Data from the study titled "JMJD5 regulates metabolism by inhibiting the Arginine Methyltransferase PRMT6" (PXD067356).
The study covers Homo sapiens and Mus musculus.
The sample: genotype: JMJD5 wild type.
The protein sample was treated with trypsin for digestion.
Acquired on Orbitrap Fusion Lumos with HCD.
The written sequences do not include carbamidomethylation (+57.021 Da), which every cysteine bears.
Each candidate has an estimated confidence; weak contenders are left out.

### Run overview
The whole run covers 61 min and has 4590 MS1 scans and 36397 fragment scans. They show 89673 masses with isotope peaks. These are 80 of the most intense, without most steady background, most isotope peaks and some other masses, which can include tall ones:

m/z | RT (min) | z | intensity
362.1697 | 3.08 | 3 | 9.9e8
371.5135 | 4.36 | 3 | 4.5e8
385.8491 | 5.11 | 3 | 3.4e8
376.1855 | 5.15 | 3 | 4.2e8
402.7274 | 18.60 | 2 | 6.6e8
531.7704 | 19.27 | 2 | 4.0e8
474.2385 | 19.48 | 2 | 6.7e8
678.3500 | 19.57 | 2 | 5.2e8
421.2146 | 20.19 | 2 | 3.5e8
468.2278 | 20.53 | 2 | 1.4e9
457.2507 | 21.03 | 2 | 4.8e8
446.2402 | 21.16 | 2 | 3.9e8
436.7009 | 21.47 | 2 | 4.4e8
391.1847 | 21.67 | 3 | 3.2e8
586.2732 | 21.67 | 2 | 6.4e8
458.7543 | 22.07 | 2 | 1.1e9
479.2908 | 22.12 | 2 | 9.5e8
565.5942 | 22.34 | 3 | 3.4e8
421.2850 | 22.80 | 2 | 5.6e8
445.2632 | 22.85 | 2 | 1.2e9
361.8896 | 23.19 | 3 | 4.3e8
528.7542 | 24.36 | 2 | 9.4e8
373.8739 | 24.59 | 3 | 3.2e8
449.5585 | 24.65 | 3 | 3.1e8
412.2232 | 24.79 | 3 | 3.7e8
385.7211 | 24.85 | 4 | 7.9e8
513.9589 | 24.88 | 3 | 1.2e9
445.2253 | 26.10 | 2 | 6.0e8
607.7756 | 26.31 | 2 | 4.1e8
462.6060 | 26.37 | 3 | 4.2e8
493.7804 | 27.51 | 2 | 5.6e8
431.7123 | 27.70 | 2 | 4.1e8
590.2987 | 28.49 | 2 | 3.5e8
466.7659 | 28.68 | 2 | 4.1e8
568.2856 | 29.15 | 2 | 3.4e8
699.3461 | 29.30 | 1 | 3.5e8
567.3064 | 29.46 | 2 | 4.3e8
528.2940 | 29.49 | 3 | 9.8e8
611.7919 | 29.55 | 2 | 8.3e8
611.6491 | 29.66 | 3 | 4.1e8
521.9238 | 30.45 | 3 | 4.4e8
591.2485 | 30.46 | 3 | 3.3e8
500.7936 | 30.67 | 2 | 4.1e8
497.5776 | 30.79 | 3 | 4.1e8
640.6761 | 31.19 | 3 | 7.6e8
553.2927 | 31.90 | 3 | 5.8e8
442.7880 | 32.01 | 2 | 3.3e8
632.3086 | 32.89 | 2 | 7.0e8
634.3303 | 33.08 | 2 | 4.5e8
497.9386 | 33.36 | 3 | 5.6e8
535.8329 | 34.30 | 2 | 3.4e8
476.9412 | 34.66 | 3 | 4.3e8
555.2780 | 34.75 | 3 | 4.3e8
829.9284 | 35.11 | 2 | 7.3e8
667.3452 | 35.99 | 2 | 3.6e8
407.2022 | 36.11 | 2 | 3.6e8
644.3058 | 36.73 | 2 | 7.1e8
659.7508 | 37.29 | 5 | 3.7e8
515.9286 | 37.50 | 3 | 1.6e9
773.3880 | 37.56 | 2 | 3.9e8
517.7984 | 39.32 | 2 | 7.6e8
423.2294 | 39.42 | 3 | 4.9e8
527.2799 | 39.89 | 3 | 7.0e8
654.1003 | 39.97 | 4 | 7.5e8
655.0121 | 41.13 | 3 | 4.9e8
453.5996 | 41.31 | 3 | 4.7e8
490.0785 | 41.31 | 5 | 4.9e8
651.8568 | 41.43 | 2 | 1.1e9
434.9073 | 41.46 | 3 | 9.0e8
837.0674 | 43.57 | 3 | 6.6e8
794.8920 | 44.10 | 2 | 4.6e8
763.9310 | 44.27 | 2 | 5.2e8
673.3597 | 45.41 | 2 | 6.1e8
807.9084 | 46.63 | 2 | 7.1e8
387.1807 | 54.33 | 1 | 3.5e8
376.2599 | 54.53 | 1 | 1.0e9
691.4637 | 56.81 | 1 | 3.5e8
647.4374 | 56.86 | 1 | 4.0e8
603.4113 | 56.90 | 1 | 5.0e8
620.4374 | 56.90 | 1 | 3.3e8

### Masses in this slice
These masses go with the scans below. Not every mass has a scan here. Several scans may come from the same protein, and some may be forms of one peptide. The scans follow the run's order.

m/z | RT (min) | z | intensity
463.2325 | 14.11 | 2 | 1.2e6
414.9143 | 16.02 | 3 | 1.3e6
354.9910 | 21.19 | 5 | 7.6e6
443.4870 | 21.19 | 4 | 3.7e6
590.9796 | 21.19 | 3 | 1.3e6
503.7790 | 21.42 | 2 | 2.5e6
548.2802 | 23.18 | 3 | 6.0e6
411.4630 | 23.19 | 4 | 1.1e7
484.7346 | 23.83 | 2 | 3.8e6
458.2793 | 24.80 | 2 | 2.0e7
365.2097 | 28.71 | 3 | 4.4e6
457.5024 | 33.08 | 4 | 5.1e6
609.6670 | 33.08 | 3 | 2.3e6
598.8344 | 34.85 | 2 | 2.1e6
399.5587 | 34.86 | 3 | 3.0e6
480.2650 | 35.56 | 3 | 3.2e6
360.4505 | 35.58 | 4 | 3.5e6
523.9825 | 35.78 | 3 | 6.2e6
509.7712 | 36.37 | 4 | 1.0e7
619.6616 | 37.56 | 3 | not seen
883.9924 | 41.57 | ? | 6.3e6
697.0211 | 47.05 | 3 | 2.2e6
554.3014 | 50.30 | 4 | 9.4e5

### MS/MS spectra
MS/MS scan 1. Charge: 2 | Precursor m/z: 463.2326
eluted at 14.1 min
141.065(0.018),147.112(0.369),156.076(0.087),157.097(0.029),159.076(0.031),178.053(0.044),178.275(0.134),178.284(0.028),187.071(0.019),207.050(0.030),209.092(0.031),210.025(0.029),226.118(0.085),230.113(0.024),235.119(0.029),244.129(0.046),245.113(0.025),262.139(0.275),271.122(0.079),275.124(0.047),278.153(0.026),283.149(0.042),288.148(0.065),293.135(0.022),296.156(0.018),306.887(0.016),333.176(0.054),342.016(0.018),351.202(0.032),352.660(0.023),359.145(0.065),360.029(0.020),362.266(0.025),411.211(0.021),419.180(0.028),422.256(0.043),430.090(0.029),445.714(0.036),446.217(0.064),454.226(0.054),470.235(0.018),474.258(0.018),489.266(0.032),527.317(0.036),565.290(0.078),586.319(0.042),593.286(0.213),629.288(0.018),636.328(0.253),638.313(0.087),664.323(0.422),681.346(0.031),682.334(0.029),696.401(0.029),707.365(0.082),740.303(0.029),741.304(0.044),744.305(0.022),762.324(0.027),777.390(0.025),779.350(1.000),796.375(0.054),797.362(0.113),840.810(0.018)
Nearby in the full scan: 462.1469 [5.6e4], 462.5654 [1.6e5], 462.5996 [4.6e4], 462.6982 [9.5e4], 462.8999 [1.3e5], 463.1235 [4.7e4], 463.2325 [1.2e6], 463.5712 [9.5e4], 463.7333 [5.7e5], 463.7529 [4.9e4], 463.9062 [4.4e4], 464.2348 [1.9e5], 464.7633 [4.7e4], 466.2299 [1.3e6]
Annotated peaks:
* 147.11 = y1
* 262.14 = y2
* 333.18 = y3
* 638.31 = y6
* 288.15 = b2
* 446.22 = b4
* 593.29 = b5
* 664.32 = b6
* 779.35 = b7
* 244.13 = y2-H2O
* 245.11 = y2-NH3
* 777.39 = y7-NH3
* 271.12 = b2-NH3
* 762.32 = b7-NH3
* 565.29 = a5
* 636.33 = a6
* 454.23 = parent-H2O²⁺
* 141.07 = GT-H2O internal
* 159.08 = GT internal
* 187.07 = AD internal
Sequences that fit:
- MRGTFADK: 99%

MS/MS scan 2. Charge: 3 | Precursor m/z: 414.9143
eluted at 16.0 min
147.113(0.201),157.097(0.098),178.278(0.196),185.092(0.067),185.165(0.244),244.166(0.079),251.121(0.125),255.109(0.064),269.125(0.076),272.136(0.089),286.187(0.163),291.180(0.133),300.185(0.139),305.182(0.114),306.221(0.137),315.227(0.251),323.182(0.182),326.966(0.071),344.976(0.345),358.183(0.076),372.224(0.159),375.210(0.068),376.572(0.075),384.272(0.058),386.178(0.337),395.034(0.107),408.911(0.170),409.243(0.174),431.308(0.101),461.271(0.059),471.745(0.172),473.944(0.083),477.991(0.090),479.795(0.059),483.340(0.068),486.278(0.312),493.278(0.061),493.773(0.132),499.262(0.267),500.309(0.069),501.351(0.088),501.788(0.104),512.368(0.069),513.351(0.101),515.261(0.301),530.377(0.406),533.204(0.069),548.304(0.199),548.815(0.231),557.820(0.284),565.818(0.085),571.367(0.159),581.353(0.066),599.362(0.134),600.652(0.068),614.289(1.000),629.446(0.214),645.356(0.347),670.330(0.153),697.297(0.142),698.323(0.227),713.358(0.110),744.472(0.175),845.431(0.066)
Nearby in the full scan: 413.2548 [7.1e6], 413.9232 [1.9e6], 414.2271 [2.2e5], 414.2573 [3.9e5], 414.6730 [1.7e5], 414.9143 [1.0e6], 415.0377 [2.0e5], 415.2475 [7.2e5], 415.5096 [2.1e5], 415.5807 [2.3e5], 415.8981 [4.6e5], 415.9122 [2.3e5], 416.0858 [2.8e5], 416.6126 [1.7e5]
Annotated peaks:
* 147.11 = y1
* 431.31 = y3
* 530.38 = y4
* 629.45 = y5
* 315.23 = y5²⁺
* 744.47 = y6
* 376.57 = y9³⁺
* 272.14 = b2
* 386.18 = b3
* 499.26 = b4
* 614.29 = b5
* 713.36 = b6
* 548.82 = b9²⁺
* 512.37 = y4-H2O
* 513.35 = y4-NH3
* 255.11 = b2-NH3
* 358.18 = a3
* 408.91 = parent-H2O³⁺
* 409.24 = parent-NH3³⁺
* 384.27 = VRK internal
* 483.34 = VVRK internal
Sequences that fit:
- DRNLDVVRKK: 99%
Probably co-isolated: GRSGKLPSGVSAK (3+, m/z 415.24): y3 305.18, y5 461.27, b5 486.28, y6 548.30, b6 599.36, y7 645.36

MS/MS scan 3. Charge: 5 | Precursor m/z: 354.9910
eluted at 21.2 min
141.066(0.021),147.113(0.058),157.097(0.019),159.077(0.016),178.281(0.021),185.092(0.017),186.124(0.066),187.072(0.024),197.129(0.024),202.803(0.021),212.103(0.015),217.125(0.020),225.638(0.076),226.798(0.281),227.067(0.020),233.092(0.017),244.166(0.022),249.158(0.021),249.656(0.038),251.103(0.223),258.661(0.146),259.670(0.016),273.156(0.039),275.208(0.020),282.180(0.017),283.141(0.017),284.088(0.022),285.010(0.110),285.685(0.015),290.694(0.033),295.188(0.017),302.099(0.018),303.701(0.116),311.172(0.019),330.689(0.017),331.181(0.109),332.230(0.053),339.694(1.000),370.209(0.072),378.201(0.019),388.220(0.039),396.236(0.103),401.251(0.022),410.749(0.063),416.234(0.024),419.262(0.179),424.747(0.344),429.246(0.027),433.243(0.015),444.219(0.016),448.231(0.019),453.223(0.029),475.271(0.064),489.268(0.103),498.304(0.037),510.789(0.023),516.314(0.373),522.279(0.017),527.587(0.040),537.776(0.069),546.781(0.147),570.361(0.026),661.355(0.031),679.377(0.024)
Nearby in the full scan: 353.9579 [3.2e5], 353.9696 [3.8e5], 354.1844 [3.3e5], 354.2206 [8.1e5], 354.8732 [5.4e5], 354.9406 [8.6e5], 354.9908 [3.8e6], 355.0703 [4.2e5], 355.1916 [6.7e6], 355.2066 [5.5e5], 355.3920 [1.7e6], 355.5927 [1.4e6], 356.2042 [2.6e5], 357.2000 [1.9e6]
Annotated peaks:
* 147.11 = y1
* 275.21 = y2
* 332.23 = y3
* 419.26 = y4
* 516.31 = y5
* 258.66 = y5²⁺
* 679.38 = y6
* 225.64 = b3²⁺
* 282.18 = b4²⁺
* 339.69 = b5²⁺
* 226.80 = b5³⁺
* 396.24 = b6²⁺
* 424.75 = b7²⁺
* 489.27 = b8²⁺
* 546.78 = b9²⁺
* 401.25 = y4-H2O
* 498.30 = y5-H2O
* 249.66 = y5-H2O²⁺
* 453.22 = y8-H2O²⁺
* 433.24 = b3-NH3
* 217.13 = b3-NH3²⁺
* 661.36 = b5-NH3
* 330.69 = b5-H2O²⁺
* 331.18 = b5-NH3²⁺
* 416.23 = b7-NH3²⁺
* 537.78 = b9-H2O²⁺
* 157.10 = PS-CO internal
* 159.08 = GE-CO internal
* 185.09 = PS internal
* 186.12 = GK internal
* 187.07 = GE internal
* 273.16 = SGK internal
* 284.09 = GED-H2O internal
* 302.10 = GED internal
* 370.21 = PSGK internal
* 522.28 = HRLD internal
Sequences that fit:
- RHRLDLGEDYPSGKK: 99%

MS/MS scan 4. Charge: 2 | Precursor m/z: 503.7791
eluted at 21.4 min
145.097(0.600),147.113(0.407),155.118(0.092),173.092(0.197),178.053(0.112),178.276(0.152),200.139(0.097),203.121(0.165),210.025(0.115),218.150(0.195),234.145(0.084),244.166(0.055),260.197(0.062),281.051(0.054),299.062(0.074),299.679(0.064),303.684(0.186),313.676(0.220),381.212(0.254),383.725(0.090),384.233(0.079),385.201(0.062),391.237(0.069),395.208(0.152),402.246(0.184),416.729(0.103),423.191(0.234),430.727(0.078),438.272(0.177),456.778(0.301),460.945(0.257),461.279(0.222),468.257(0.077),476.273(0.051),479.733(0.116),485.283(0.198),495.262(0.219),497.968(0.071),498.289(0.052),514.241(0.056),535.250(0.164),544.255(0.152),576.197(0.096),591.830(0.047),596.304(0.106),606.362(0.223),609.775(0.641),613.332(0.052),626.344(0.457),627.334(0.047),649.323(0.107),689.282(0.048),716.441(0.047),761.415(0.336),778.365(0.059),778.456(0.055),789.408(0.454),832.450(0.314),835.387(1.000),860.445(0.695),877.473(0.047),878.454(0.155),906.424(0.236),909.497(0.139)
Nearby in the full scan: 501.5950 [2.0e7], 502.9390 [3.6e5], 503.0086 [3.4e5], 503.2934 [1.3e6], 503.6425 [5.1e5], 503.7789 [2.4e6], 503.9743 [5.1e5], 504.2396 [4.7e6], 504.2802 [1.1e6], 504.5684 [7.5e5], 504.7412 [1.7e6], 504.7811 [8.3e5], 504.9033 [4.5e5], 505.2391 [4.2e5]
Annotated peaks:
* 147.11 = y1
* 218.15 = y2
* 381.21 = y3
* 778.46 = y6
* 909.50 = y7
* 385.20 = b3
* 498.29 = b4
* 626.34 = b5
* 313.68 = b5²⁺
* 789.41 = b6
* 395.21 = b6²⁺
* 860.45 = b7
* 430.73 = b7²⁺
* 200.14 = y2-H2O
* 761.42 = a6
* 832.45 = a7
* 495.26 = parent-NH3²⁺
Sequences that fit:
- PMRIQYAK: 99%

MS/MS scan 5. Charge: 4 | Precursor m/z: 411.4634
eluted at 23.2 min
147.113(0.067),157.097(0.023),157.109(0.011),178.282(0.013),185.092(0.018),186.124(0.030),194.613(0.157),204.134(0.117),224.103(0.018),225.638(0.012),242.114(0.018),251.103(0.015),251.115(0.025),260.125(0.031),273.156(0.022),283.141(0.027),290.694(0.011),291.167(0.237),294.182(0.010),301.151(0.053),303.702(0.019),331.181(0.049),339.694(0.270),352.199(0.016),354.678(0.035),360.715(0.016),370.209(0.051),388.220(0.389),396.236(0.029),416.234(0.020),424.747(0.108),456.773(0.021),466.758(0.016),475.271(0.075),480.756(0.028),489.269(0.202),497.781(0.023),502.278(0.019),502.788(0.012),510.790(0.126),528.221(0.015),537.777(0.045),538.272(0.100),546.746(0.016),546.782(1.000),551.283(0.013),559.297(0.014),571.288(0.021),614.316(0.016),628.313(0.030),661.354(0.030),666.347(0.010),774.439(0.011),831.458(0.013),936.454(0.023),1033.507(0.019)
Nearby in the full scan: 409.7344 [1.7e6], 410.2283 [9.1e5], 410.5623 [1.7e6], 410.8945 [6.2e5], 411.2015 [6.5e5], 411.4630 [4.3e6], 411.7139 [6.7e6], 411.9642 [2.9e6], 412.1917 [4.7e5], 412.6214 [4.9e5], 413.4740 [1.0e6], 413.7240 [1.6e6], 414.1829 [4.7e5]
Against scan 3, this peptide measures about 128.09 Da lighter. Shared peaks include scan 3's b3²⁺, b5²⁺, b6²⁺, b7²⁺, b8²⁺, b9²⁺ and y1. Moved by the same mass, divided by the ion's charge: that scan's y3 to 204.13 (y2 here), y4 to 291.17 (y3 here), y5 to 388.22 (y4 here), y5²⁺ to 194.61 (y4²⁺ here), y6 to 551.28 (y5 here).
Annotated peaks:
* 147.11 = y1
* 204.13 = y2
* 291.17 = y3
* 388.22 = y4
* 194.61 = y4²⁺
* 551.28 = y5
* 225.64 = b3²⁺
* 339.69 = b5²⁺
* 396.24 = b6²⁺
* 424.75 = b7²⁺
* 489.27 = b8²⁺
* 546.78 = b9²⁺
* 628.31 = b10²⁺
* 186.12 = y2-H2O
* 273.16 = y3-H2O
* 370.21 = y4-H2O
* 661.35 = b5-NH3
* 331.18 = b5-NH3²⁺
* 774.44 = b6-NH3
* 831.46 = b7-NH3
* 416.23 = b7-NH3²⁺
* 480.76 = b8-NH3²⁺
* 537.78 = b9-H2O²⁺
* 538.27 = b9-NH3²⁺
* 157.10 = PS-CO internal
* 185.09 = PS internal
* 224.10 = PSG-H2O internal
* 242.11 = PSG internal
Sequences that fit:
- RHRLDLGEDYPSGK: 99%

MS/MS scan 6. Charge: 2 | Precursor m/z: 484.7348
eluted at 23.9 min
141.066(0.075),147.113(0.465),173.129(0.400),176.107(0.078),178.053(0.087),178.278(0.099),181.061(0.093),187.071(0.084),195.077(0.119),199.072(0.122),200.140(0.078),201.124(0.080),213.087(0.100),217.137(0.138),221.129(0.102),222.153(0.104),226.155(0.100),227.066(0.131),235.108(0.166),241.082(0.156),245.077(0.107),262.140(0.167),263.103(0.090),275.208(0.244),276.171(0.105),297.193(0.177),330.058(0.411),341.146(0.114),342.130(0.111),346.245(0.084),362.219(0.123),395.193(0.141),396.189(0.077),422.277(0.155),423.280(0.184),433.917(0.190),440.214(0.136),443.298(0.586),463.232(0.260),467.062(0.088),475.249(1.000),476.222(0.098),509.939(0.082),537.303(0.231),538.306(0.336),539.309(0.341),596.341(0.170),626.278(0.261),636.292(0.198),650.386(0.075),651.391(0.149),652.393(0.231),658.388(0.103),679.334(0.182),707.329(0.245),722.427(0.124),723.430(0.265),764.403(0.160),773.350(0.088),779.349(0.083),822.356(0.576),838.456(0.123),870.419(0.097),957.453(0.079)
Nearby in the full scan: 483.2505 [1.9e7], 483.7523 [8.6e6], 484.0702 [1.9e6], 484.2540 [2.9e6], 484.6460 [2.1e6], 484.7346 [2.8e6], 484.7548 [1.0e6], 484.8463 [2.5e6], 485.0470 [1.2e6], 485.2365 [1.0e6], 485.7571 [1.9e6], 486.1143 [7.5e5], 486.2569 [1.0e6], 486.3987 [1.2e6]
Annotated peaks: no ion series assigned
Sequences that fit: no peptide assigned

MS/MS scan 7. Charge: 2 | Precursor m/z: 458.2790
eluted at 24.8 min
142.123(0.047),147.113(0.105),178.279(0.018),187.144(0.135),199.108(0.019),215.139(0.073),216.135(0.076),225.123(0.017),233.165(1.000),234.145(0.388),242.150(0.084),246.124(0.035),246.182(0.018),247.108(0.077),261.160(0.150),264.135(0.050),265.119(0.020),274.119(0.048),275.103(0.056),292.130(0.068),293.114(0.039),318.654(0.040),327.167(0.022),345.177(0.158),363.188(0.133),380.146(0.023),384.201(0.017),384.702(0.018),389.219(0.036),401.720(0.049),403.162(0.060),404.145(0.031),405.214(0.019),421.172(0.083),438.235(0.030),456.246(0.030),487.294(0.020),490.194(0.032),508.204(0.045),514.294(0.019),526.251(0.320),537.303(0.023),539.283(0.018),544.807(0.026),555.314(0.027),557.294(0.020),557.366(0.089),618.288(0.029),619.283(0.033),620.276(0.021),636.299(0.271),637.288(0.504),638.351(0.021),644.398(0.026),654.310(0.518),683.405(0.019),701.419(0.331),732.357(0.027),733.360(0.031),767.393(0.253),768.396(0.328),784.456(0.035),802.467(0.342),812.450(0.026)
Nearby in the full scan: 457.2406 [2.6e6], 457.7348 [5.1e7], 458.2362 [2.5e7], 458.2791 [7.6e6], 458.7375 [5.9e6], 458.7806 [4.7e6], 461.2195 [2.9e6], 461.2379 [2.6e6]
Annotated peaks:
* 147.11 = y1
* 246.18 = y2
* 557.37 = y5
* 644.40 = y6
* 701.42 = y7
* 802.47 = y8
* 215.14 = b2
* 456.25 = b5
* 557.29 = b6
* 683.41 = y7-H2O
* 784.46 = y8-H2O
* 438.24 = b5-H2O
* 539.28 = b6-H2O
* 187.14 = a2
Sequences that fit:
- ITGSPTLVK: 99%
Probably co-isolated: FLQYESK (2+, m/z 457.73): y2 234.15, b2 261.16, y3 363.19, b3 389.22, y4 526.25, y5 654.31, y6 767.39

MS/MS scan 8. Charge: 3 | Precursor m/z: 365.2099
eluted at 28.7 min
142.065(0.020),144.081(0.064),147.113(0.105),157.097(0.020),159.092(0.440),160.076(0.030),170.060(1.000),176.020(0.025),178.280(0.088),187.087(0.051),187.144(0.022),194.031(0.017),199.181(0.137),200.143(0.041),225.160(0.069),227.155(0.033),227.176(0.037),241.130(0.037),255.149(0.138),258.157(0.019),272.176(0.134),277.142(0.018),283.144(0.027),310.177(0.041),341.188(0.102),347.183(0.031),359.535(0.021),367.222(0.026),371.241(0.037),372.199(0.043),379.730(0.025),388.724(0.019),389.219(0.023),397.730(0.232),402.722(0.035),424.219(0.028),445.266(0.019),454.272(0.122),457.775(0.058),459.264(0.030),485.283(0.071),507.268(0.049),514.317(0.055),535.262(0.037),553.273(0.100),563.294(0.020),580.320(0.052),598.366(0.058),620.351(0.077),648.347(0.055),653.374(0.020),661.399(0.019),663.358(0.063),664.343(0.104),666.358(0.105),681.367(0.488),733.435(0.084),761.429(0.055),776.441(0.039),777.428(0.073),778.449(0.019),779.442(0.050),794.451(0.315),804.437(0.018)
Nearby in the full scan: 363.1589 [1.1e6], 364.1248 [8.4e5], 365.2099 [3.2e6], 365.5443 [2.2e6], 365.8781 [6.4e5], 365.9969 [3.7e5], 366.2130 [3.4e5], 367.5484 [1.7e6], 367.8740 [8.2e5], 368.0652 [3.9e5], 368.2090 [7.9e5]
Annotated peaks:
* 147.11 = y1
* 310.18 = y2
* 424.22 = y3
* 580.32 = y4
* 681.37 = y5
* 341.19 = y5²⁺
* 794.45 = y6
* 397.73 = y6²⁺
* 454.27 = y7²⁺
* 563.29 = y4-NH3
* 663.36 = y5-H2O
* 664.34 = y5-NH3
* 776.44 = y6-H2O
* 777.43 = y6-NH3
* 388.72 = y6-H2O²⁺
* 389.22 = y6-NH3²⁺
* 445.27 = y7-H2O²⁺
* 653.37 = b5-NH3
* 272.18 = a2
* 359.54 = parent-NH3³⁺
* 199.18 = IL-CO internal
* 227.18 = IL internal
* 258.16 = TR internal
* 371.24 = LTR internal
* 372.20 = TRN internal
* 485.28 = LTRN internal
* 535.26 = TRNY internal
* 159.09 = imm W
Sequences that fit:
- WILTRNYK: 99%

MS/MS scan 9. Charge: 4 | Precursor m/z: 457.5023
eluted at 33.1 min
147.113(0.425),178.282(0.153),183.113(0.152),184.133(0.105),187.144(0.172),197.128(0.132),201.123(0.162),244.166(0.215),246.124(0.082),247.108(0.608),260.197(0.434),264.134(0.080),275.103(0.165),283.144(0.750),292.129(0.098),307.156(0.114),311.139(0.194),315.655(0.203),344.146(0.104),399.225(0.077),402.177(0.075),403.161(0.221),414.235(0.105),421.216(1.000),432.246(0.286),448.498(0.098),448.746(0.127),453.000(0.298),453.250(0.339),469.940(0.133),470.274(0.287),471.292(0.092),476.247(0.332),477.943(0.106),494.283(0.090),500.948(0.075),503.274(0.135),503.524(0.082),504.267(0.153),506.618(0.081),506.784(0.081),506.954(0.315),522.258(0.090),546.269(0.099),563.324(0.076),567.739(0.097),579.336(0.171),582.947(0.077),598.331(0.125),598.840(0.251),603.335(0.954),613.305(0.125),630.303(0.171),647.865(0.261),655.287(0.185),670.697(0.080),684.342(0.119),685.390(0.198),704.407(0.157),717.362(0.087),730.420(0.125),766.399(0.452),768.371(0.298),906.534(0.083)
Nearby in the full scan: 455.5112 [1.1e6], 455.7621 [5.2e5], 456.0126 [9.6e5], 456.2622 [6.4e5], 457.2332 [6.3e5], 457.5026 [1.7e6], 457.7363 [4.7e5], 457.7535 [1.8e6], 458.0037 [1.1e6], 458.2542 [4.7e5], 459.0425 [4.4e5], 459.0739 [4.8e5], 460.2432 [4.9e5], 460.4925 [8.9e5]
Annotated peaks:
* 147.11 = y1
* 476.25 = y4
* 613.31 = y5
* 307.16 = y5²⁺
* 684.34 = y6
* 598.33 = y10²⁺
* 647.87 = y11²⁺
* 432.25 = y11³⁺
* 704.41 = y12²⁺
* 469.94 = y12³⁺
* 292.13 = b2
* 275.10 = b2-NH3
* 402.18 = b3-H2O
* 403.16 = b3-NH3
* 506.78 = b8-H2O²⁺
* 563.32 = b9-H2O²⁺
* 598.84 = b10-H2O²⁺
* 264.13 = a2
* 453.00 = parent-H2O⁴⁺
* 453.25 = parent-NH3⁴⁺
Sequences that fit:
- QYQIVERIIAHSNQK: 99%

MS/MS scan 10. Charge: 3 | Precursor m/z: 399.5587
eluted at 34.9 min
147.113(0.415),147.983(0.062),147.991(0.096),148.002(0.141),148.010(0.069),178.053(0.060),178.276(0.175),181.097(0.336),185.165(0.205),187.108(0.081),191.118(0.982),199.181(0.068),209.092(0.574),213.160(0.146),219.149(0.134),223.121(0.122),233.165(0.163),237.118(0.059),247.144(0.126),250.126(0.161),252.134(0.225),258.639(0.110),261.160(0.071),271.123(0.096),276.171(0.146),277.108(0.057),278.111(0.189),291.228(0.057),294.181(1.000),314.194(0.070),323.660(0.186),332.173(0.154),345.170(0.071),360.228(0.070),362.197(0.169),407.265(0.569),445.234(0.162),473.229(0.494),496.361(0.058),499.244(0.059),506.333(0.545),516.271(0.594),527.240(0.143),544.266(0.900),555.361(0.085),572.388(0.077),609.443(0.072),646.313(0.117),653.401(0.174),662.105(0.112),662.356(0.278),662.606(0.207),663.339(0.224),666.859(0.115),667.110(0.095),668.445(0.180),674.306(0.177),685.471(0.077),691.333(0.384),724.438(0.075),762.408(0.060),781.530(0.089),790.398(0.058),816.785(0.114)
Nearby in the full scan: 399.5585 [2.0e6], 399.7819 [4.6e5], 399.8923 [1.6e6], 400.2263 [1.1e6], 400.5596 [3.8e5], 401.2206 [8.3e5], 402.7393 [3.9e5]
Annotated peaks:
* 147.11 = y1
* 294.18 = y2
* 407.27 = y3
* 506.33 = y4
* 653.40 = y5
* 724.44 = y6
* 345.17 = b3
* 473.23 = b4
* 237.12 = b4²⁺
* 544.27 = b5
* 691.33 = b6
* 790.40 = b7
* 276.17 = y2-H2O
* 271.12 = b2-NH3
* 527.24 = b5-NH3
* 674.31 = b6-NH3
* 445.23 = a4
* 516.27 = a5
* 663.34 = a6
* 762.41 = a7
* 360.23 = FVI internal
Sequences that fit:
- MRGQAFVIFK: 99%

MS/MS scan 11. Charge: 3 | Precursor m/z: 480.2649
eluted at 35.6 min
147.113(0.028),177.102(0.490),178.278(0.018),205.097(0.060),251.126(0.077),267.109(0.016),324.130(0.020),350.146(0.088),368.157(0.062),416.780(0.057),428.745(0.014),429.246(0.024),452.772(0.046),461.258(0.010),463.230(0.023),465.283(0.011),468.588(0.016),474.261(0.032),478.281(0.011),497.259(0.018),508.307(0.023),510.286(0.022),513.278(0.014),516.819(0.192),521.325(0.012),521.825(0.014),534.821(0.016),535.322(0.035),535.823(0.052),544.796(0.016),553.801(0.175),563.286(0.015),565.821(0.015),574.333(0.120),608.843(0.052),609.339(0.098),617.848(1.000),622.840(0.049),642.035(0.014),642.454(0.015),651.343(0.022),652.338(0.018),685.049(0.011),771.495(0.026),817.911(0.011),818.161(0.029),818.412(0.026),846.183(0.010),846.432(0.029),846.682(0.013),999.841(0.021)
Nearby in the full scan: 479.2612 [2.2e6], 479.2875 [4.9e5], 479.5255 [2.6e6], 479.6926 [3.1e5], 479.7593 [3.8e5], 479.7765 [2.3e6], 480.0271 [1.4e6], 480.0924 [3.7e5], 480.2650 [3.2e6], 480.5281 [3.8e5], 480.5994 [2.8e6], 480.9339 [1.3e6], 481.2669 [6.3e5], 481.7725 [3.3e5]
Annotated peaks:
* 147.11 = y1
* 416.78 = y6²⁺
* 516.82 = y8²⁺
* 574.33 = y9²⁺
* 617.85 = y10²⁺
* 461.26 = y11³⁺
* 205.10 = b2
* 508.31 = y8-NH3²⁺
* 565.82 = y9-NH3²⁺
* 608.84 = y10-H2O²⁺
* 609.34 = y10-NH3²⁺
* 177.10 = a2
* 474.26 = parent-H2O³⁺
Sequences that fit:
- GFSDAEIRRFIK: 90%

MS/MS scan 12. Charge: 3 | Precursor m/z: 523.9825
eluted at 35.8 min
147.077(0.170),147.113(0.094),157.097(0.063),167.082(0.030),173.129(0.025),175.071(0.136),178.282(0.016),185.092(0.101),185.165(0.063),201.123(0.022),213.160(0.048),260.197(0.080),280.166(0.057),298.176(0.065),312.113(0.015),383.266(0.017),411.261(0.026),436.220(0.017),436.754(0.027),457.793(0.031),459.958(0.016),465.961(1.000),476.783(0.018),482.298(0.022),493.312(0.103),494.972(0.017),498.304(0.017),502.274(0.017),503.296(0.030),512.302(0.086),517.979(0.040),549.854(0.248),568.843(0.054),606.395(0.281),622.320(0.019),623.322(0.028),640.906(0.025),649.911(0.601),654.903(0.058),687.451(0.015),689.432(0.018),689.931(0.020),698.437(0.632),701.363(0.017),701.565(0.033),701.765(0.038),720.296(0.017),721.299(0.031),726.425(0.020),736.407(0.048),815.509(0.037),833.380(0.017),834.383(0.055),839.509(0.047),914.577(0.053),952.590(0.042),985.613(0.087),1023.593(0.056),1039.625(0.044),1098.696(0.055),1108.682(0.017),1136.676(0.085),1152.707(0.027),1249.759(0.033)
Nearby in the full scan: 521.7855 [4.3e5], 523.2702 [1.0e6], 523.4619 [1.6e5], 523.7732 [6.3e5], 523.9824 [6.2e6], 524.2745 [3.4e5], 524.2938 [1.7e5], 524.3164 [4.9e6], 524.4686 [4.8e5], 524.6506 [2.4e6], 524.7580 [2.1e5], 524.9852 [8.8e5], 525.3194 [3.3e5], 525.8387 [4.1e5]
Annotated peaks:
* 147.11 = y1
* 260.20 = y2
* 687.45 = y6
* 815.51 = y7
* 914.58 = y8
* 457.79 = y8²⁺
* 985.61 = y9
* 493.31 = y9²⁺
* 1098.70 = y10
* 549.85 = y10²⁺
* 606.40 = y11²⁺
* 649.91 = y12²⁺
* 698.44 = y13²⁺
* 465.96 = y13³⁺
* 494.97 = y14³⁺
* 175.07 = b2
* 640.91 = y12-H2O²⁺
* 689.43 = y13-H2O²⁺
* 689.93 = y13-NH3²⁺
* 147.08 = a2
* 517.98 = parent-H2O³⁺
* 157.10 = SP-CO internal
* 167.08 = SP-H2O internal
* 173.13 = SI-CO internal
* 185.09 = SP internal
* 201.12 = SI internal
* 280.17 = PSI-H2O internal
* 298.18 = PSI internal
* 411.26 = PSIL internal
* 482.30 = PSILA internal
Sequences that fit:
- SSPSILAVQRSAILK: 99%

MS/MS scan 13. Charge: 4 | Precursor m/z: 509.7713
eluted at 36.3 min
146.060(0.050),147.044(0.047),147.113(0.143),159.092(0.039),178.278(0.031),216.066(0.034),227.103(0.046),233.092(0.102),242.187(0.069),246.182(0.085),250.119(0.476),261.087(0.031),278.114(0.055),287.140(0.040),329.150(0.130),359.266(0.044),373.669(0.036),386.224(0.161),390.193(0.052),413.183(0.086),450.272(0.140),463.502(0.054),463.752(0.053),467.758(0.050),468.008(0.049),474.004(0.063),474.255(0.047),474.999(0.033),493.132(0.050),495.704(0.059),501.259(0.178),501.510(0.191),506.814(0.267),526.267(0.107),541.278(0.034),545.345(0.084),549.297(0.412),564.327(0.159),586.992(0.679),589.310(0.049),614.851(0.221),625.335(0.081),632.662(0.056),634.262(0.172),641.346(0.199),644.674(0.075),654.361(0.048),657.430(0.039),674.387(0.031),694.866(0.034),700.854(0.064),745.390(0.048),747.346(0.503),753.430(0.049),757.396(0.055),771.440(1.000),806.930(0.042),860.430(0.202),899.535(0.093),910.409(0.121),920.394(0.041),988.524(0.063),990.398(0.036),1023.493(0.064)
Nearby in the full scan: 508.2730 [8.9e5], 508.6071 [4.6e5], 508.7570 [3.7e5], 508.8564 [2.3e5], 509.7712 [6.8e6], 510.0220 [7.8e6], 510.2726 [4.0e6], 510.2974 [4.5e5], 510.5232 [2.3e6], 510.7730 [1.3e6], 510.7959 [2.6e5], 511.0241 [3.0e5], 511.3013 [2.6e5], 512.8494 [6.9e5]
Annotated peaks:
* 147.11 = y1
* 246.18 = y2
* 359.27 = y3
* 545.35 = y4
* 674.39 = y5
* 771.44 = y6
* 386.22 = y6²⁺
* 899.54 = y7
* 450.27 = y7²⁺
* 506.81 = y8²⁺
* 564.33 = y9²⁺
* 614.85 = y10²⁺
* 694.87 = y11²⁺
* 745.39 = y12²⁺
* 549.30 = y13³⁺
* 586.99 = y14³⁺
* 641.35 = y15³⁺
* 278.11 = b2
* 753.43 = y6-H2O
* 261.09 = b2-NH3
* 250.12 = a2
* 227.10 = PE internal
* 242.19 = IK internal
* 413.18 = PEW internal
* 526.27 = PEWL internal
* 541.28 = KPEW internal
* 625.34 = PEWLV internal
* 159.09 = imm W
Sequences that fit:
- NYIRTCTDIKPEWLVK: 99%

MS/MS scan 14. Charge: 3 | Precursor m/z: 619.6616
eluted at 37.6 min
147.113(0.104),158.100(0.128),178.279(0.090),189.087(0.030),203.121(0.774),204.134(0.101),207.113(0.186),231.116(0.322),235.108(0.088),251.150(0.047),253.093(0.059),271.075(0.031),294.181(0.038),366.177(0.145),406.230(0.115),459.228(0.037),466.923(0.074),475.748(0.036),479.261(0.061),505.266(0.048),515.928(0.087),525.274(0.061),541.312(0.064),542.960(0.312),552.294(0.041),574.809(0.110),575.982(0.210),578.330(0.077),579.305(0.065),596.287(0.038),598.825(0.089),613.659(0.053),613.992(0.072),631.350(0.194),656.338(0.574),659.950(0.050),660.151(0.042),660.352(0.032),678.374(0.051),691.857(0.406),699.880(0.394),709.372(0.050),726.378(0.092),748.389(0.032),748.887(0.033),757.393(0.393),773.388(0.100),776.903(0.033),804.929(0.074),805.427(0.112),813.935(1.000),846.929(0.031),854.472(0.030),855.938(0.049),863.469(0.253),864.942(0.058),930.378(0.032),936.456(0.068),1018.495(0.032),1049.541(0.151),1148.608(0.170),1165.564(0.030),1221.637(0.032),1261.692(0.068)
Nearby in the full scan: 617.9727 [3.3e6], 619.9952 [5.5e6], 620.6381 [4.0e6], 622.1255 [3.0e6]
Annotated peaks:
* 147.11 = y1
* 204.13 = y2
* 406.23 = y4
* 936.46 = y8
* 1049.54 = y9
* 525.27 = y9²⁺
* 1148.61 = y10
* 574.81 = y10²⁺
* 1261.69 = y11
* 631.35 = y11²⁺
* 699.88 = y12²⁺
* 757.39 = y13²⁺
* 505.27 = y13³⁺
* 813.94 = y14²⁺
* 542.96 = y14³⁺
* 863.47 = y15²⁺
* 575.98 = y15³⁺
* 231.12 = b2
* 459.23 = b4
* 596.29 = b5
* 709.37 = b6
* 726.38 = b12²⁺
* 776.90 = b13²⁺
* 855.94 = b15²⁺
* 748.39 = y13-H2O²⁺
* 748.89 = y13-NH3²⁺
* 804.93 = y14-H2O²⁺
* 805.43 = y14-NH3²⁺
* 854.47 = y15-H2O²⁺
* 660.35 = b11-NH3²⁺
* 846.93 = b15-H2O²⁺
* 203.12 = a2
* 613.66 = parent-H2O³⁺
* 613.99 = parent-NH3³⁺
* 251.15 = HL internal
* 253.09 = DH internal
* 366.18 = LDH internal
* 479.26 = LDHL internal
Sequences that fit:
- MVLDHLVIQRMDTTGK: 99%

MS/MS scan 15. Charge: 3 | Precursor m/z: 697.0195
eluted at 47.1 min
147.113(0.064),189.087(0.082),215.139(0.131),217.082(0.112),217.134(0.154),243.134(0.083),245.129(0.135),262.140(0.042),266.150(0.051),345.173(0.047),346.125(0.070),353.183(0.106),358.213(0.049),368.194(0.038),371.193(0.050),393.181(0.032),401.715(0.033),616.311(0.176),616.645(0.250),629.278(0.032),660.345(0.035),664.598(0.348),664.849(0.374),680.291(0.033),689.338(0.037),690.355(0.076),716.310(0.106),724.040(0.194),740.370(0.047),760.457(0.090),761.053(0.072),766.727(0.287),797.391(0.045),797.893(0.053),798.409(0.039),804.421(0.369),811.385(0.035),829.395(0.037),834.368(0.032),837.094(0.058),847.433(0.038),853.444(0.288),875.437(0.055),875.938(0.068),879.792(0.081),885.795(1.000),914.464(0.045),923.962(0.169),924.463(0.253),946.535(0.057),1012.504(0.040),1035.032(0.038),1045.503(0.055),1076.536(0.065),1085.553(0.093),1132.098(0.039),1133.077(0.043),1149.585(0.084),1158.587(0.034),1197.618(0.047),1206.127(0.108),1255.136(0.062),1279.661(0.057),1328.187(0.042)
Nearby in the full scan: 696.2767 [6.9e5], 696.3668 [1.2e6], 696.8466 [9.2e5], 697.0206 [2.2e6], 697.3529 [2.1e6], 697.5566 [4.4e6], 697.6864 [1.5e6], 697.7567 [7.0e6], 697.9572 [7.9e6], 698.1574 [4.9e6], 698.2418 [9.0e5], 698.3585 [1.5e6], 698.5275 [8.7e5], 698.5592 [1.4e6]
Annotated peaks:
* 147.11 = y1
* 914.46 = y7
* 1045.50 = y8
* 1158.59 = y9
* 740.37 = y12²⁺
* 797.39 = y13²⁺
* 875.44 = y15²⁺
* 923.96 = y16²⁺
* 616.31 = y16³⁺
* 243.13 = b2
* 215.14 = a2
* 616.65 = y16³⁺ 13C
* 797.89 = y13²⁺ 13C
* 875.94 = y15²⁺ 13C
* 924.46 = y16²⁺ 13C
Sequences that fit:
- LEPGVNPSHLMNLFTYEK: 90%
Probably co-isolated: SEEPSVSIPFLQTALLRSSGSLGHRPSQEMDK (5+, m/z 697.56): b2 217.08, y2 262.14, b3 346.13, y3 393.18, b6 629.28, b7 716.31, b8 829.40, y7 834.37

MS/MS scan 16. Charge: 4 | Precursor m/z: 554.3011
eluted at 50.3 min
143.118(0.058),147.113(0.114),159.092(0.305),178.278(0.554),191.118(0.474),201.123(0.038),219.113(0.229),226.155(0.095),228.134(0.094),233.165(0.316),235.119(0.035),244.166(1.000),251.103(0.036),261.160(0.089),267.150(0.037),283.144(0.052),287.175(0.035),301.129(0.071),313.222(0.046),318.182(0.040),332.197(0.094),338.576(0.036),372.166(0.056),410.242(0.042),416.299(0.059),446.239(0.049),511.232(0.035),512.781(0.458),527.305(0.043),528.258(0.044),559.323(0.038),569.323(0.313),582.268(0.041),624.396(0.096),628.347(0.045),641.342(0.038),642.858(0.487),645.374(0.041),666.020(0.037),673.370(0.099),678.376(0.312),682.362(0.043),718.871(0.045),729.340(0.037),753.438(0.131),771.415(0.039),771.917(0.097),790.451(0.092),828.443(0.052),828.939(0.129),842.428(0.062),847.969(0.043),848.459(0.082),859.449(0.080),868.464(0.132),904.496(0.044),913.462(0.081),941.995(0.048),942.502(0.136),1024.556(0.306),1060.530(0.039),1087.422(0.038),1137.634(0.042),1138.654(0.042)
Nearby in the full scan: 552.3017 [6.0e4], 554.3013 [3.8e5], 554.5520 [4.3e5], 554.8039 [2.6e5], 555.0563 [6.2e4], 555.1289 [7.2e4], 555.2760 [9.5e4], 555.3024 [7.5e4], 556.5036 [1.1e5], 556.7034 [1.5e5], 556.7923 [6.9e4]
Annotated peaks:
* 147.11 = y1
* 416.30 = y3
* 624.40 = y5
* 753.44 = y6
* 868.46 = y7
* 1024.56 = y9
* 512.78 = y9²⁺
* 1137.63 = y10
* 569.32 = y10²⁺
* 642.86 = y11²⁺
* 678.38 = y12²⁺
* 771.42 = y13²⁺
* 828.44 = y14²⁺
* 942.00 = y17²⁺
* 666.02 = y18³⁺
* 219.11 = b2
* 332.20 = b3
* 446.24 = b5
* 559.32 = b6
* 673.37 = b7
* 859.45 = b8
* 904.50 = y16-H2O²⁺
* 842.43 = b8-NH3
* 913.46 = b9-NH3
* 1060.53 = b10-NH3
* 191.12 = a2
* 645.37 = a7
* 228.13 = LN internal
* 233.17 = FL-CO internal
* 261.16 = FL internal
* 301.13 = NW internal
* 318.18 = FLG internal
* 372.17 = NWA internal
* 159.09 = imm W
Sequences that fit:
- AFLGGLNWAFIGVDEAHRLK: 99%

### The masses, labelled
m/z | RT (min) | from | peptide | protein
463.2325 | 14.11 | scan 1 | MRGTFADK | SNRPB2
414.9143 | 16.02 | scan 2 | DRNLDVVRKK | RBM42
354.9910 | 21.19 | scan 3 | RHRLDLGEDYPSGKK | DHX15
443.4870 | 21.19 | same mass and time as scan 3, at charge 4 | RHRLDLGEDYPSGKK | DHX15
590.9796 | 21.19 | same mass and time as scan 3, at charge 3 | RHRLDLGEDYPSGKK | DHX15
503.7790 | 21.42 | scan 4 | PMRIQYAK | SNRPB2 (or a close relative)
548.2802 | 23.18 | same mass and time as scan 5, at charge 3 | RHRLDLGEDYPSGK | DHX15
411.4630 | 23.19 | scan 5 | RHRLDLGEDYPSGK | DHX15
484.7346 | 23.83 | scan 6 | unknown | -
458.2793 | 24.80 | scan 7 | ITGSPTLVK | FOXP2
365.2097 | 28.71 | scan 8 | WILTRNYK | CHD1 (or a close relative)
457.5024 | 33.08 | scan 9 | QYQIVERIIAHSNQK | CHD1
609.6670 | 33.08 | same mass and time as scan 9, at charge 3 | QYQIVERIIAHSNQK | CHD1
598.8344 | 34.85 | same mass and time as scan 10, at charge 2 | MRGQAFVIFK | SNRPB2 (or a close relative)
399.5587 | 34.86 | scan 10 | MRGQAFVIFK | SNRPB2 (or a close relative)
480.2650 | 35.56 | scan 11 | GFSDAEIRRFIK | CHD1
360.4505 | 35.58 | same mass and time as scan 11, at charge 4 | GFSDAEIRRFIK | CHD1
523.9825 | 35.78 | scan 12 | SSPSILAVQRSAILK | CHD1
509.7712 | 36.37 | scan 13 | NYIRTCTDIKPEWLVK | DHX15
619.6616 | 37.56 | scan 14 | MVLDHLVIQRMDTTGK | CHD1
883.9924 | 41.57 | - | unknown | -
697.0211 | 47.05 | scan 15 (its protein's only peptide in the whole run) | LEPGVNPSHLMNLFTYEK | RNPEPL1 (rests on one peptide)
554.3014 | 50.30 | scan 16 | AFLGGLNWAFIGVDEAHRLK | CHD1

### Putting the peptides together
- Scans 1, 4 and 10: 3 peptides of U2 small nuclear ribonucleoprotein B'' (SNRPB2, P08579). These scans cover residues 48-57, 78-85 and 94-101 of its 225 residues. 2 of the peptides could also come from a close relative.
- Scans 3, 5 and 13: 3 peptides of ATP-dependent RNA helicase DHX15 (DHX15, O43143). These scans cover residues 4-18 and 745-760 of its 795 residues.
- Scans 8, 9, 11, 12, 14 and 16: 6 peptides of Chromodomain-helicase-DNA-binding protein 1 (CHD1, O14646). These scans cover residues 89-103, 387-401, 601-620, 728-735, 930-945 and 1125-1136 of its 1710 residues. 1 of the peptides could also come from a close relative.